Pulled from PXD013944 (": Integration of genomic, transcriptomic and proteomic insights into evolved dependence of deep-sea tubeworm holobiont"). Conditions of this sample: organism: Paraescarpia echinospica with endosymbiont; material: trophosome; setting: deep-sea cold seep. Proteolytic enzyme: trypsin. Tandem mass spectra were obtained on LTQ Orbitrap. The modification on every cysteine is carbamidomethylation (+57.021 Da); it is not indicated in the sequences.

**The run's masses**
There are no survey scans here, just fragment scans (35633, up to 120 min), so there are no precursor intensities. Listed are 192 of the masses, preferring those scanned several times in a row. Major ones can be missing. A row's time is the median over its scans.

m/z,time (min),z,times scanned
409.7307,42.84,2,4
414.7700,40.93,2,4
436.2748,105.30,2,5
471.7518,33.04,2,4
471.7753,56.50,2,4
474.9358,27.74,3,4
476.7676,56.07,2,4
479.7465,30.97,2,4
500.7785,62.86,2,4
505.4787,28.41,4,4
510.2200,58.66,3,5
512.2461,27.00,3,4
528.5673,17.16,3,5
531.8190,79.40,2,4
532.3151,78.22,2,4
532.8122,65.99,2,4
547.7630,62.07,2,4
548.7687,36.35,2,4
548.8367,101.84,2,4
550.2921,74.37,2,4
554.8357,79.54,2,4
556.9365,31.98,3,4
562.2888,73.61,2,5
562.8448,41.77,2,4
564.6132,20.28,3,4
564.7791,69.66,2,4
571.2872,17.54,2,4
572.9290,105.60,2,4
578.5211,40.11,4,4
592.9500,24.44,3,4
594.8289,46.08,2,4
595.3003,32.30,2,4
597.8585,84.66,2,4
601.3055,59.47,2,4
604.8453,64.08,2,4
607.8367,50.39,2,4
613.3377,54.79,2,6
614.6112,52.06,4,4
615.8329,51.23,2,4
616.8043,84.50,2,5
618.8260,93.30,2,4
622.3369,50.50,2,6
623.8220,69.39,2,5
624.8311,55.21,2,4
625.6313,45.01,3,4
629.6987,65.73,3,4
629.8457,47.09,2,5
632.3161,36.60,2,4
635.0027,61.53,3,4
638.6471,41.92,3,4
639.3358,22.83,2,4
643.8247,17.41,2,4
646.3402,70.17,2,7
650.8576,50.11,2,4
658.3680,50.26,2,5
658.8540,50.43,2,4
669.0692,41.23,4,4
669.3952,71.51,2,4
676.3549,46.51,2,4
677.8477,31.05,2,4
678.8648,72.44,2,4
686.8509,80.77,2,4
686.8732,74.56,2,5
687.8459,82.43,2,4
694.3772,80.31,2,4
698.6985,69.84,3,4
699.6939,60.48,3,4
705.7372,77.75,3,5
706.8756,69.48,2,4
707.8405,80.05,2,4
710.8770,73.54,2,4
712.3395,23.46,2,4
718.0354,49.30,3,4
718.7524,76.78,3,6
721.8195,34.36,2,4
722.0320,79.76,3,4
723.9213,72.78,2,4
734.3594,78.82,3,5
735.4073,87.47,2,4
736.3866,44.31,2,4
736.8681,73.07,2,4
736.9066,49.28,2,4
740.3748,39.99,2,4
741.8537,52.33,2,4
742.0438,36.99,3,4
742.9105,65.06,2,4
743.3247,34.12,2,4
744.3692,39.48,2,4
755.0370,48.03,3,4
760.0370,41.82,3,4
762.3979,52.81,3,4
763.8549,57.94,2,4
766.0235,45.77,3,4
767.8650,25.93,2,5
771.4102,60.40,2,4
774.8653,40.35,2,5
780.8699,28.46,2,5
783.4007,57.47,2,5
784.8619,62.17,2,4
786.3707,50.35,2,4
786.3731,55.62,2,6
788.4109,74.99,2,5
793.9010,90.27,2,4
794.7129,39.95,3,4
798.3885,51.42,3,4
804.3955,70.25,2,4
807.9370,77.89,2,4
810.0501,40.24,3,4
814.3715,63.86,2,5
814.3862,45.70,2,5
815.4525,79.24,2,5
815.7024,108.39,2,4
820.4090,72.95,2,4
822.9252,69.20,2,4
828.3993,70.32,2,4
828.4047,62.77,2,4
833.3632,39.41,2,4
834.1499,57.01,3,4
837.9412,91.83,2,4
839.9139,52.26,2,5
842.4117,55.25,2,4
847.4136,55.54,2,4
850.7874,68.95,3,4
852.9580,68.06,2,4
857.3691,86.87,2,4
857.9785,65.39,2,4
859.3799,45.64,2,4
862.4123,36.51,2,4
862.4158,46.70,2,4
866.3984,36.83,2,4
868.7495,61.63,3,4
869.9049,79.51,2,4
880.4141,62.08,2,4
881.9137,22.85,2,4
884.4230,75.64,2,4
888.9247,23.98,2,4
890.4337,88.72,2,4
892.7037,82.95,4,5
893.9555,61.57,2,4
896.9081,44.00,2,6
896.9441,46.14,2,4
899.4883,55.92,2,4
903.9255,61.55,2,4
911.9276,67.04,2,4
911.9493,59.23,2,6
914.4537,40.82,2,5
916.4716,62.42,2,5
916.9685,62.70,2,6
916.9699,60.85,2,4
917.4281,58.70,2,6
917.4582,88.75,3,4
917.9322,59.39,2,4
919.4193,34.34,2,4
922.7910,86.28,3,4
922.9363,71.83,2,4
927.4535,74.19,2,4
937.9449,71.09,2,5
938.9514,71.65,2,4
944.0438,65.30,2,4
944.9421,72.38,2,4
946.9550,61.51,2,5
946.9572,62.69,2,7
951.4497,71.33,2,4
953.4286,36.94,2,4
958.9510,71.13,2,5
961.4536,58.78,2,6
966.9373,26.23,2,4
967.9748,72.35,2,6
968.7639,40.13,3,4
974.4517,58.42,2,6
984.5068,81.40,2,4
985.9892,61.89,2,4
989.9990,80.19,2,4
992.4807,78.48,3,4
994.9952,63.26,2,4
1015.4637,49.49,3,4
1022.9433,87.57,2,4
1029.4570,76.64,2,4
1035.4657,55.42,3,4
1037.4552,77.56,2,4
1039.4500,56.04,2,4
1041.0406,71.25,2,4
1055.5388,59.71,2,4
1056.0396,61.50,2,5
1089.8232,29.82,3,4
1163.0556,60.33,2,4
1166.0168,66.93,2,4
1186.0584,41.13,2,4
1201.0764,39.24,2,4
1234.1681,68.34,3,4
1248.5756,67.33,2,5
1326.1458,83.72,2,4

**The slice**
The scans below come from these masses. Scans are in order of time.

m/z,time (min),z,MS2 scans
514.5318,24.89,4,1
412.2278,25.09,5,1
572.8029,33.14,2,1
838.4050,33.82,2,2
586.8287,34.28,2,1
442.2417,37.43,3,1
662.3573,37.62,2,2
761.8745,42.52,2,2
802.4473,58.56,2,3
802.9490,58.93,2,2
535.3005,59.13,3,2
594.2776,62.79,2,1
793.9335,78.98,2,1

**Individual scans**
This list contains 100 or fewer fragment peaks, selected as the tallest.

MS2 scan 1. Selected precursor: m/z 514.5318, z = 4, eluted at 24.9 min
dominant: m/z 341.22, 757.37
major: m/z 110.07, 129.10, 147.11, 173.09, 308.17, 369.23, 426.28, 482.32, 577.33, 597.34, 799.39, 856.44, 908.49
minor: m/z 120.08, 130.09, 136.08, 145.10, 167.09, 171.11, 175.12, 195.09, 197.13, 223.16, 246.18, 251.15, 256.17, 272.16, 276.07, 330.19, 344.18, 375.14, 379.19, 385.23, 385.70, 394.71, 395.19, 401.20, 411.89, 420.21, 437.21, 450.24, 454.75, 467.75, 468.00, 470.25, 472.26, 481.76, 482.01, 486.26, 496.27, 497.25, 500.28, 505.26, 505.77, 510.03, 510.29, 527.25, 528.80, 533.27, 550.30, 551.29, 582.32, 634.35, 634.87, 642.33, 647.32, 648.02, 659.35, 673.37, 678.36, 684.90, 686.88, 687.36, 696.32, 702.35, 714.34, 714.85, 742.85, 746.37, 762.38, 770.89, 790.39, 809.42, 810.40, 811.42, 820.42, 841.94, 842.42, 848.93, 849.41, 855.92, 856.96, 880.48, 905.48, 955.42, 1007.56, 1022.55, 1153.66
Assignments: 147.11 is y(1) +K, 246.18 is y(2) +V, 528.80 is y(9)^2, 1153.66 is y(10) +P, 577.33 is y(10)^2, 385.23 is y(10)^3, 634.35 is y(11)^2 +N, 486.26 is y(17)^4, 171.11 is b(2) +LG, 308.17 is b(3) +H, 550.30 is b(5) +IE, 687.36 is b(6) +H, 344.18 is b(6)^2, 394.71 is b(7)^2 +T, 799.39 is b(14)^2, 533.27 is b(14)^3, 855.92 is b(15)^2 +L, 905.48 is b(16)^2 +V, 129.10 is y(1)-18, 130.09 is y(1)-17, 809.42 is y(14)-17^2, 385.70 is b(7)-18^2, 790.39 is b(14)-18^2, 510.03 is precursor-18^4, 437.21 is GHIE internal, 110.07 is immonium H
Top hit: LGHIEHTNPTDRPELVVK
ID confidence: 99%

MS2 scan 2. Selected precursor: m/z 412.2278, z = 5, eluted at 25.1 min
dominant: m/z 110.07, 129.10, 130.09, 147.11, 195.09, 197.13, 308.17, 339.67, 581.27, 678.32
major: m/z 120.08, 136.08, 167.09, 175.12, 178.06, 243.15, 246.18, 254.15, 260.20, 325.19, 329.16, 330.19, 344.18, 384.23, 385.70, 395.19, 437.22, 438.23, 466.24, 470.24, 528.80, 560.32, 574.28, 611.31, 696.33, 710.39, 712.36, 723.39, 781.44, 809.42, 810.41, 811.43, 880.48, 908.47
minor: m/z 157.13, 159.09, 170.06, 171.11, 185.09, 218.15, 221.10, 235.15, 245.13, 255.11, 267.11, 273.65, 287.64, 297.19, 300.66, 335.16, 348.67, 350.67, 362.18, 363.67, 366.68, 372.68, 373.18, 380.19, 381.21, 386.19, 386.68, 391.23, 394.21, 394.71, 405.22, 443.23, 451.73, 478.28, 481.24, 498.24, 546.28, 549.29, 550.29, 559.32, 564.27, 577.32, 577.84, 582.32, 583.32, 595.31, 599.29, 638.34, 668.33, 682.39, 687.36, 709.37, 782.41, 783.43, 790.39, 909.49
Assignments: 147.11 is y(1) +K, 246.18 is y(2) +V, 478.28 is y(8)^2, 528.80 is y(9)^2 +T, 577.32 is y(10)^2 +P, 583.32 is y(15)^3, 171.11 is b(2) +LG, 308.17 is b(3) +H, 550.29 is b(5) +IE, 687.36 is b(6) +H, 344.18 is b(6)^2, 394.71 is b(7)^2 +T, 451.73 is b(8)^2 +N, 129.10 is y(1)-18, 130.09 is y(1)-17, 809.42 is y(14)-17^2, 385.70 is b(7)-18^2, 599.29 is b(11)-18^2, 790.39 is b(14)-18^2, 362.18 is HIE-18 internal, 373.18 is TDR internal, 380.19 is HIE internal, 470.24 is PTDR internal, 481.24 is IEHT internal, 696.33 is PTDRPE internal, 110.07 is immonium H
Top hit: LGHIEHTNPTDRPELVVK isolated at M+2
ID confidence: 99%

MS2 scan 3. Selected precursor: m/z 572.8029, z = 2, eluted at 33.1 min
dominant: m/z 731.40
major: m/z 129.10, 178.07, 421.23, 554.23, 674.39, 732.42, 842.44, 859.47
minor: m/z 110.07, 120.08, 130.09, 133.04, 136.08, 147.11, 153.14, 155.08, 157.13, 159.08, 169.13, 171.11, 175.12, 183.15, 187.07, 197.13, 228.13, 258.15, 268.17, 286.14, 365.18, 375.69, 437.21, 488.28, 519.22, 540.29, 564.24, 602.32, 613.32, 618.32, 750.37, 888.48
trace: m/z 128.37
Assignments: 175.12 is y(1) +R, 488.28 is y(4) +EAL, 674.39 is y(6) +SV, 731.40 is y(7) +G, 859.47 is y(8) +Q, 187.07 is b(2) +AD, 286.14 is b(3) +V, 842.44 is y(8)-17, 421.23 is y(8)-18^2, 159.08 is a(2), 258.15 is a(3), 228.13 is VQ internal
Top hit: ADVQGSVEALR
ID confidence: 99%

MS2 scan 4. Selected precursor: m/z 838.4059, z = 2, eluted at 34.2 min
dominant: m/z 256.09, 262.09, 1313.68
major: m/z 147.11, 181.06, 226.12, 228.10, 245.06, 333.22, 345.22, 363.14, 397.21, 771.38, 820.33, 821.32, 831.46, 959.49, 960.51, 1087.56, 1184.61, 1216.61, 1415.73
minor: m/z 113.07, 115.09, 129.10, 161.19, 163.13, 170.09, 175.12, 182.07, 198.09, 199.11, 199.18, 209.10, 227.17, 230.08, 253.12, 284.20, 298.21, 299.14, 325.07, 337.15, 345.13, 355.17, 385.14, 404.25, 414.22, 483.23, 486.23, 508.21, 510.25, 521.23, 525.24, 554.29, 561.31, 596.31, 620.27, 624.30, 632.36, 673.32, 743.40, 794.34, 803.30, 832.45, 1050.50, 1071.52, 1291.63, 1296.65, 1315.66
Assignments: 147.11 is y(1) +K, 333.22 is y(3) +SV, 404.25 is y(4) +A, 632.36 is y(6) +EV, 831.46 is y(8) +AQ, 1087.56 is y(10) +QQ, 1216.61 is y(11) +E, 1313.68 is y(12) +P, 262.09 is b(2) +NM(ox), 363.14 is b(3) +T, 129.10 is y(1)-18, 743.40 is y(7)-17, 1296.65 is y(12)-17, 198.09 is b(2)-64, 245.06 is b(2)-17, 299.14 is b(3)-64, 345.13 is b(3)-18, 355.17 is PEQ internal
Top hit: NM(ox)TPEQQAQEVASVK
ID confidence: 99%

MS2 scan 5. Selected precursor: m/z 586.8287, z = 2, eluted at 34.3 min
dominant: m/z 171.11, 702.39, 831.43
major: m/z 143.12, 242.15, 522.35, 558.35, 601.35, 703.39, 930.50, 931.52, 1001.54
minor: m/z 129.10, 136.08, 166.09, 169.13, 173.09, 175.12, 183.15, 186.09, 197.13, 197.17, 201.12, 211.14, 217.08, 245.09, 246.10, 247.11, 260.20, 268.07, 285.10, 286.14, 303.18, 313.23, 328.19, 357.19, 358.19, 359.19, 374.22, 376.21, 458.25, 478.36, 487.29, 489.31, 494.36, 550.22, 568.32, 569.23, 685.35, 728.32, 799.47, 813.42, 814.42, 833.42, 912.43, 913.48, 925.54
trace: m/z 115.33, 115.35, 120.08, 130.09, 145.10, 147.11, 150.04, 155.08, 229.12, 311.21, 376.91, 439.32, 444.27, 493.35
Assignments: 175.12 is y(1) +R, 303.18 is y(2) +Q, 374.22 is y(3) +A, 601.35 is y(5) +NL, 702.39 is y(6) +T, 831.43 is y(7) +E, 930.50 is y(8) +V, 1001.54 is y(9) +A, 171.11 is b(2) +GL, 242.15 is b(3) +A, 685.35 is b(7), 357.19 is y(3)-17, 813.42 is y(7)-18, 913.48 is y(8)-17, 143.12 is a(2), 201.12 is VE-28 internal, 229.12 is VE internal
Top hit: GLAVETNLAQR isolated at M+1
ID confidence: 99%

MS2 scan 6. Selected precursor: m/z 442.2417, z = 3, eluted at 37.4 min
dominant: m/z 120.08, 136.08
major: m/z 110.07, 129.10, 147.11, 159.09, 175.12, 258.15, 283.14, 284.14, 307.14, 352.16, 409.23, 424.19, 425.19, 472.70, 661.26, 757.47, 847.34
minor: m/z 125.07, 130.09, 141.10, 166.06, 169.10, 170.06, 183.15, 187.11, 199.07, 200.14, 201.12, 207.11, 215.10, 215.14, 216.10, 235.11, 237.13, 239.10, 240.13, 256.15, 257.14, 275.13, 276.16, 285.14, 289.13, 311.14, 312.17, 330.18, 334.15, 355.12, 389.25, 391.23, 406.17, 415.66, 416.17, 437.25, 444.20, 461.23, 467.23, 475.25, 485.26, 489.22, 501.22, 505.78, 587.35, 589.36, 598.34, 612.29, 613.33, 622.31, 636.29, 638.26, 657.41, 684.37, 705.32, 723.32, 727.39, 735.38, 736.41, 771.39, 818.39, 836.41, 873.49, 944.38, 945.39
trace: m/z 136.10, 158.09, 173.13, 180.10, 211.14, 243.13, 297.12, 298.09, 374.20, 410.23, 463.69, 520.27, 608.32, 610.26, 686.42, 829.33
Assignments: 147.11 is y(1) +K, 276.16 is y(2) +E, 389.25 is y(3) +L, 589.36 is y(5) +SL, 736.41 is y(6) +F, 873.49 is y(7) +H, 437.25 is y(7)^2, 505.78 is y(8)^2 +H, 215.10 is b(2) +VD, 129.10 is y(1)-18, 130.09 is y(1)-17, 258.15 is y(2)-18, 187.11 is a(2), 352.16 is DVH internal, 485.26 is HFSL internal, 489.22 is DVHH internal, 110.07 is immonium H, 120.08 is immonium F
Top hit: VDVHHFSLLEK isolated at M+1
ID confidence: 95%

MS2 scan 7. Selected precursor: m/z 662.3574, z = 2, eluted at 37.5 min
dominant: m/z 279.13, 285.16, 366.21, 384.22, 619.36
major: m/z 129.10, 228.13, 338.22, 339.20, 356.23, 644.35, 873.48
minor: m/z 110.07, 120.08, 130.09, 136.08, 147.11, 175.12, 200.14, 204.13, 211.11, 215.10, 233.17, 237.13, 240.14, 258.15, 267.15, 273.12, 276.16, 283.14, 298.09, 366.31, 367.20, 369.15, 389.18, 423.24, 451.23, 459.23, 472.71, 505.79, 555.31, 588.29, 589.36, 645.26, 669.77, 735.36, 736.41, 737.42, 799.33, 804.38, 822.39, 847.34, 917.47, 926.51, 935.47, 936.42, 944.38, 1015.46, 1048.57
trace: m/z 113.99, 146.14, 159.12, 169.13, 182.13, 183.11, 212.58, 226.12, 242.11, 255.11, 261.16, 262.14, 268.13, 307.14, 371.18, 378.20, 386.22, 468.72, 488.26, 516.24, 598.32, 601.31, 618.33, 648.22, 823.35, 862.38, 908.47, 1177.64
Assignments: 147.11 is y(1) +K, 276.16 is y(2) +E, 589.36 is y(5) +SLL, 736.41 is y(6) +F, 873.48 is y(7) +H, 555.31 is y(9)^2 +VH, 215.10 is b(2) +VD, 451.23 is b(4) +VH, 588.29 is b(5) +H, 735.36 is b(6) +F, 822.39 is b(7) +S, 935.47 is b(8) +L, 1048.57 is b(9) +L, 129.10 is y(1)-18, 130.09 is y(1)-17, 258.15 is y(2)-18, 804.38 is b(7)-18, 917.47 is b(8)-18, 459.23 is b(8)-18^2, 110.07 is immonium H, 120.08 is immonium F
Top hit: VDVHHFSLLEK
ID confidence: 99%

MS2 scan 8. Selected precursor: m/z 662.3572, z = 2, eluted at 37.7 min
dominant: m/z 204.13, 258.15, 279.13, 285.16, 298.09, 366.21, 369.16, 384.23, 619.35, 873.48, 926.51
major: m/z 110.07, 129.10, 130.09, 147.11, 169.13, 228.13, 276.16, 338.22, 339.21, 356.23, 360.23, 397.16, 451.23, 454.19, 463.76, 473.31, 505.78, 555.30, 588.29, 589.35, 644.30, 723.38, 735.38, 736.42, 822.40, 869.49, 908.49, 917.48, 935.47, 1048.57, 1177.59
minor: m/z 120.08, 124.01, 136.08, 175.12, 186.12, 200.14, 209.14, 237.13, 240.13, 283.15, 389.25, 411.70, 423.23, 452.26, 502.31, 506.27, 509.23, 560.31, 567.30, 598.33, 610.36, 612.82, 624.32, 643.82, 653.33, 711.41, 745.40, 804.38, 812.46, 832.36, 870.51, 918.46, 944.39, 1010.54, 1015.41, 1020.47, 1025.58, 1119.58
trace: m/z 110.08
The same precursor as scan 7 and at about the same time. Recurring here: scan 7's b(8), b(9), y(1), y(2), y(5), y(6), y(7) and y(9)^2.
Assignments: 147.11 is y(1) +K, 276.16 is y(2) +E, 389.25 is y(3) +L, 589.35 is y(5) +SL, 736.42 is y(6) +F, 873.48 is y(7) +H, 1010.54 is y(8) +H, 505.78 is y(8)^2, 555.30 is y(9)^2 +V, 612.82 is y(10)^2 +D, 451.23 is b(4), 588.29 is b(5) +H, 822.40 is b(7) +FS, 411.70 is b(7)^2, 935.47 is b(8) +L, 1048.57 is b(9) +L, 1177.59 is b(10) +E, 129.10 is y(1)-18, 130.09 is y(1)-17, 258.15 is y(2)-18, 804.38 is b(7)-18, 917.48 is b(8)-18, 423.23 is a(4), 110.07 is immonium H, 120.08 is immonium F
Top hit: VDVHHFSLLEK
ID confidence: 99%

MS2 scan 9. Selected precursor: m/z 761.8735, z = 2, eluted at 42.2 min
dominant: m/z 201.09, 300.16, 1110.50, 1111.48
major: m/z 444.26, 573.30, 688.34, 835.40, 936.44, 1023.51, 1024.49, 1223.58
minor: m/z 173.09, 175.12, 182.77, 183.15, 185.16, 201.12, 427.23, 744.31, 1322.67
Assignments: 175.12 is y(1) +R, 444.26 is y(4) +PAT, 573.30 is y(5) +E, 688.34 is y(6) +D, 936.44 is y(8) +TF, 1110.50 is y(10) +SS, 1223.58 is y(11) +I, 1322.67 is y(12) +V, 201.09 is b(2) +AE, 300.16 is b(3) +V, 835.40 is b(8), 427.23 is y(4)-17, 173.09 is a(2)
Top hit: AEVISSTFDEPATR
ID confidence: 99%

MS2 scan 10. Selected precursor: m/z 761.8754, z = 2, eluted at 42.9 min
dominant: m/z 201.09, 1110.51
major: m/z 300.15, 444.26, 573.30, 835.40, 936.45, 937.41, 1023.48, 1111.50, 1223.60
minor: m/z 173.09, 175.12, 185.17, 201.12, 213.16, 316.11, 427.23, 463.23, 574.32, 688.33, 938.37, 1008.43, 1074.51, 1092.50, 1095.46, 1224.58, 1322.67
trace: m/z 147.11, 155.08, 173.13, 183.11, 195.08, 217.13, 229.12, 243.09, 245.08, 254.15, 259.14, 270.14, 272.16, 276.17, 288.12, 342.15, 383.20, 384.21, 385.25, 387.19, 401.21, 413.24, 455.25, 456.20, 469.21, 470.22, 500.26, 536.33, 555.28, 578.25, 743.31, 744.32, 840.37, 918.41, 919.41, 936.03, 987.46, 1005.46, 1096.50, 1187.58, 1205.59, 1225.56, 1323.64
The same precursor as scan 9. Recurring here: scan 9's y(1), y(4), y(5), y(6), y(8), y(10), y(11) and y(12).
Assignments: 175.12 is y(1) +R, 276.17 is y(2) +T, 444.26 is y(4) +PA, 573.30 is y(5) +E, 688.33 is y(6) +D, 835.40 is y(7) +F, 936.45 is y(8) +T, 1023.48 is y(9) +S, 1110.51 is y(10) +S, 1223.60 is y(11) +I, 1322.67 is y(12) +V, 201.09 is b(2) +AE, 300.15 is b(3) +V, 413.24 is b(4) +I, 259.14 is y(2)-17, 427.23 is y(4)-17, 555.28 is y(5)-18, 919.41 is y(8)-17, 1005.46 is y(9)-18, 1092.50 is y(10)-18, 1205.59 is y(11)-18, 173.09 is a(2), 272.16 is a(3), 385.25 is a(4), 183.11 is IS-18 internal, 185.17 is VI-28 internal, 201.12 is IS internal, 213.16 is VI internal, 229.12 is EV internal, 245.08 is DE internal, 270.14 is PAT internal
Top hit: AEVISSTFDEPATR
ID confidence: 99%

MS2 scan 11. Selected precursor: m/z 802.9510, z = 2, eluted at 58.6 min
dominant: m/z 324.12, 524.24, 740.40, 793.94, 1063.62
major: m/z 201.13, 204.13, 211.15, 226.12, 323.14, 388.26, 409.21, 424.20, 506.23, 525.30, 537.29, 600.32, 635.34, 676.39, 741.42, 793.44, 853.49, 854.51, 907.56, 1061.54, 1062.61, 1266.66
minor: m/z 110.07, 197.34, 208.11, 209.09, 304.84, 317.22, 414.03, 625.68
Assignments: 204.13 is y(2) +GK, 317.22 is y(3) +L, 388.26 is y(4) +A, 740.40 is y(8), 853.49 is y(9) +I, 1063.62 is y(11) +PL, 226.12 is b(2) +QP, 208.11 is b(2)-18, 209.09 is b(2)-17, 323.14 is b(3)-18, 324.12 is b(3)-17, 524.24 is b(5)-17, 1061.54 is b(11)-18, 635.34 is b(13)-18^2, 793.44 is precursor-18^2, 793.94 is precursor-17^2, 211.15 is PL internal, 110.07 is immonium H
Top hit: QPDLSPLIGASHALGK isolated at M+1
ID confidence: 90%

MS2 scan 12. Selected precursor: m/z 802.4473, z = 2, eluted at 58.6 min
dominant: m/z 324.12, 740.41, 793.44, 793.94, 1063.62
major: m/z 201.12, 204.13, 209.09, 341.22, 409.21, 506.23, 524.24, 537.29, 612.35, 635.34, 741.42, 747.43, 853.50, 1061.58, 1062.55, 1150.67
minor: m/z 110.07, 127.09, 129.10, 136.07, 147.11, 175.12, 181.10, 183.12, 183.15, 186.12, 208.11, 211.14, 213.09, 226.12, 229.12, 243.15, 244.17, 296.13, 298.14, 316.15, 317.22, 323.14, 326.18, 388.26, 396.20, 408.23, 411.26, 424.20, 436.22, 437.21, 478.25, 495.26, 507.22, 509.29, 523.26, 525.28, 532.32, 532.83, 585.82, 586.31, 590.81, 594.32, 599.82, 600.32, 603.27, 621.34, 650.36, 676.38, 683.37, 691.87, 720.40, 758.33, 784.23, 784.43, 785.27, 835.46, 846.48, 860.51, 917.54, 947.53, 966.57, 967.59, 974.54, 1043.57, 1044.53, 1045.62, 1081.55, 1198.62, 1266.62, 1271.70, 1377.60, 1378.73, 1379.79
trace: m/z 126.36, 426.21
Assignments: 147.11 is y(1) +K, 204.13 is y(2) +G, 317.22 is y(3) +L, 388.26 is y(4) +A, 612.35 is y(6) +SH, 683.37 is y(7) +A, 740.41 is y(8) +G, 853.50 is y(9) +I, 966.57 is y(10) +L, 1063.62 is y(11) +P, 532.32 is y(11)^2, 1150.67 is y(12) +S, 226.12 is b(2) +QP, 129.10 is y(1)-18, 186.12 is y(2)-18, 1045.62 is y(11)-18, 208.11 is b(2)-18, 209.09 is b(2)-17, 323.14 is b(3)-18, 324.12 is b(3)-17, 436.22 is b(4)-18, 437.21 is b(4)-17, 523.26 is b(5)-18, 524.24 is b(5)-17, 846.48 is b(8)-18, 974.54 is b(10)-18, 1061.58 is b(11)-18, 1062.55 is b(11)-17, 1198.62 is b(12)-18, 599.82 is b(12)-18^2, 635.34 is b(13)-18^2, 691.87 is b(14)-18^2, 793.44 is precursor-18^2, 793.94 is precursor-17^2, 183.15 is PL-28 internal, 201.12 is LS internal, 211.14 is PL internal, 213.09 is PD internal, 296.13 is ASH internal, 110.07 is immonium H, 600.32 is b(12)-18^2 isotope
Top hit: QPDLSPLIGASHALGK
ID confidence: 99%

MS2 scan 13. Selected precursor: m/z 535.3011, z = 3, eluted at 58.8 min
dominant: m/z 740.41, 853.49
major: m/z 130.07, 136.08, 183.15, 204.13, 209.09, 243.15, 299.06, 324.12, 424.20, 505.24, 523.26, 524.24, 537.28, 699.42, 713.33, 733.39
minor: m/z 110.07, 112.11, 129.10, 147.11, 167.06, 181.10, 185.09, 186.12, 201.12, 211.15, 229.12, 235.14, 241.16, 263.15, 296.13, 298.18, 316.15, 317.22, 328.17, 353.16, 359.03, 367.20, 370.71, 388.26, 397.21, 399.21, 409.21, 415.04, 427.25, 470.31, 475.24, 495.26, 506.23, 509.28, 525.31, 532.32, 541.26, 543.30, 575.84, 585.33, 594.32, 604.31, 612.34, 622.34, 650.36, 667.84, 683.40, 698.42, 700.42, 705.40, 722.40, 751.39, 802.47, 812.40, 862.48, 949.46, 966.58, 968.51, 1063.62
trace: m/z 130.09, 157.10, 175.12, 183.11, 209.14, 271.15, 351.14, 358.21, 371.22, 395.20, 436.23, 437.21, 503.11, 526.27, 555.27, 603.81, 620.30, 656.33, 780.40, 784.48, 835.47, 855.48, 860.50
Same neutral mass as scan 12, at another charge and at about the same time. Shared peaks include scan 12's y(3), y(4), y(6), y(8), y(9), y(10), y(11) and y(11)^2.
Assignments: 147.11 is y(1) +K, 204.13 is y(2) +G, 317.22 is y(3) +L, 388.26 is y(4) +A, 525.31 is y(5) +H, 612.34 is y(6) +S, 740.41 is y(8) +GA, 370.71 is y(8)^2, 853.49 is y(9) +I, 427.25 is y(9)^2, 966.58 is y(10) +L, 1063.62 is y(11) +P, 532.32 is y(11)^2, 575.84 is y(12)^2 +S, 541.26 is b(5), 751.39 is b(7) +PL, 129.10 is y(1)-18, 130.09 is y(1)-17, 186.12 is y(2)-18, 722.40 is y(8)-18, 835.47 is y(9)-18, 209.09 is b(2)-17, 324.12 is b(3)-17, 436.23 is b(4)-18, 437.21 is b(4)-17, 523.26 is b(5)-18, 524.24 is b(5)-17, 620.30 is b(6)-18, 733.39 is b(7)-18, 157.10 is SP-28 internal, 183.11 is LS-18 internal, 183.15 is PL-28 internal, 185.09 is SP internal, 201.12 is LS internal, 211.15 is PL internal, 229.12 is DL internal, 296.13 is ASH internal, 316.15 is DLS internal, 353.16 is GASH internal, 110.07 is immonium H
Top hit: QPDLSPLIGASHALGK
ID confidence: 99%

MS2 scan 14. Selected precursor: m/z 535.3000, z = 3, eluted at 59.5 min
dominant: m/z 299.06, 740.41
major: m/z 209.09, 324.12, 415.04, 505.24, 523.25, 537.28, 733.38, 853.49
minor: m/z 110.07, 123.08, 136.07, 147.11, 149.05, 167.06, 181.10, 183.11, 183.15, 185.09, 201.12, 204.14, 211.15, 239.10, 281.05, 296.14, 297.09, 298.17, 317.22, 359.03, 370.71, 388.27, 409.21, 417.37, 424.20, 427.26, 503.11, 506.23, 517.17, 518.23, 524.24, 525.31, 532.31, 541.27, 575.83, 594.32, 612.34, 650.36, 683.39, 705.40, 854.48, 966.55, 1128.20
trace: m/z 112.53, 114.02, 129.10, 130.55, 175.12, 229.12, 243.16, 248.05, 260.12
Same neutral mass as scan 12, in a different charge state. The peaks in common include scan 12's y(1), y(2), y(3), y(6), y(7), y(8), y(9) and y(11)^2.
Assignments: 147.11 is y(1) +K, 204.14 is y(2) +G, 317.22 is y(3) +L, 525.31 is y(5) +HA, 612.34 is y(6) +S, 683.39 is y(7) +A, 740.41 is y(8) +G, 370.71 is y(8)^2, 853.49 is y(9) +I, 532.31 is y(11)^2 +PL, 575.83 is y(12)^2 +S, 541.27 is b(5), 129.10 is y(1)-18, 209.09 is b(2)-17, 324.12 is b(3)-17, 523.25 is b(5)-18, 524.24 is b(5)-17, 733.38 is b(7)-18, 183.11 is LS-18 internal, 183.15 is PL-28 internal, 201.12 is LS internal, 211.15 is PL internal, 229.12 is DL internal, 296.14 is ASH internal, 298.17 is LSP internal, 110.07 is immonium H
Top hit: QPDLSPLIGASHALGK
ID confidence: 99%

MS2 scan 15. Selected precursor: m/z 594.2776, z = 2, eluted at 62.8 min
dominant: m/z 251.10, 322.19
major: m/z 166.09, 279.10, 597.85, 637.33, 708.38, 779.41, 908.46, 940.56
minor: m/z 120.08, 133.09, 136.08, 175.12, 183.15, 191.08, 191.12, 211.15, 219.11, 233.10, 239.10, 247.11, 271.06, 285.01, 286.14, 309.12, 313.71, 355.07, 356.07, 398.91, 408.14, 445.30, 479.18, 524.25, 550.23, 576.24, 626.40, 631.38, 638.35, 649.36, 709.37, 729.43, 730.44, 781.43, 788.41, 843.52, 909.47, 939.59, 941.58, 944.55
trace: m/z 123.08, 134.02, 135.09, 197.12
Assignments: 175.12 is y(1) +R, 322.19 is y(2) +F, 524.25 is y(4) +SD, 637.33 is y(5) +L, 708.38 is y(6) +A, 779.41 is y(7) +A, 908.46 is y(8) +E, 279.10 is b(2) +DY, 408.14 is b(3) +E, 479.18 is b(4) +A, 251.10 is a(2), 120.08 is immonium F, 136.08 is immonium Y
Top hit: DYEAALSDFR isolated at M+1
ID confidence: 99%

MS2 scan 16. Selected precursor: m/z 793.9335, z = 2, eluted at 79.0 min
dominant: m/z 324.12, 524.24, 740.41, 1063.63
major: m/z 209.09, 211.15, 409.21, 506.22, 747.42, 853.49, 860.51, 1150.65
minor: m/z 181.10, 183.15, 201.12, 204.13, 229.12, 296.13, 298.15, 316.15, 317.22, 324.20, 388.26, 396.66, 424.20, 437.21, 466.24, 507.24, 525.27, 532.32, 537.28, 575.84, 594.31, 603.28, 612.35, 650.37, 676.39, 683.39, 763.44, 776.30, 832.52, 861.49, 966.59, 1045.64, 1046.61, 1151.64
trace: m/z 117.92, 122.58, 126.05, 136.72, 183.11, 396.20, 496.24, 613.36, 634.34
Relative to scan 14, this peptide measures about 17.03 Da lighter. Shared peaks include scan 14's y(2), y(3), y(6), y(7), y(8), y(9), y(11)^2 and y(12)^2. Shifted by that mass: that scan's b(5) to 524.24.
Assignments: 204.13 is y(2) +GK, 317.22 is y(3) +L, 388.26 is y(4) +A, 612.35 is y(6) +SH, 683.39 is y(7) +A, 740.41 is y(8) +G, 853.49 is y(9) +I, 966.59 is y(10) +L, 1063.63 is y(11) +P, 532.32 is y(11)^2, 1150.65 is y(12) +S, 575.84 is y(12)^2, 209.09 is b(2) +(pyro)-QP, 324.12 is b(3) +D, 437.21 is b(4) +L, 524.24 is b(5) +S, 1046.61 is y(11)-17, 506.22 is b(5)-18, 603.28 is b(6)-18, 181.10 is a(2), 409.21 is a(4), 496.24 is a(5), 183.11 is LS-18 internal, 183.15 is PL-28 internal, 201.12 is LS internal, 211.15 is PL internal, 229.12 is DL internal, 316.15 is DLS internal
Top hit: (pyro)-QPDLSPLIGASHALGK
ID confidence: 99%

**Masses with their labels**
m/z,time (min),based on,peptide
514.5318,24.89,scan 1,LGHIEHTNPTDRPELVVK
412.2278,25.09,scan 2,LGHIEHTNPTDRPELVVK isolated at M+2
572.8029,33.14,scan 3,ADVQGSVEALR
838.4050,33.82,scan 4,NM(ox)TPEQQAQEVASVK
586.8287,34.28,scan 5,GLAVETNLAQR isolated at M+1
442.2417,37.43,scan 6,VDVHHFSLLEK isolated at M+1
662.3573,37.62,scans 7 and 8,VDVHHFSLLEK
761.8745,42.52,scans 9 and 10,AEVISSTFDEPATR
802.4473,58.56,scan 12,QPDLSPLIGASHALGK
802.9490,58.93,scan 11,QPDLSPLIGASHALGK isolated at M+1
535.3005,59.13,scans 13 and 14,QPDLSPLIGASHALGK
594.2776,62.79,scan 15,DYEAALSDFR isolated at M+1
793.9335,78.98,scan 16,(pyro)-QPDLSPLIGASHALGK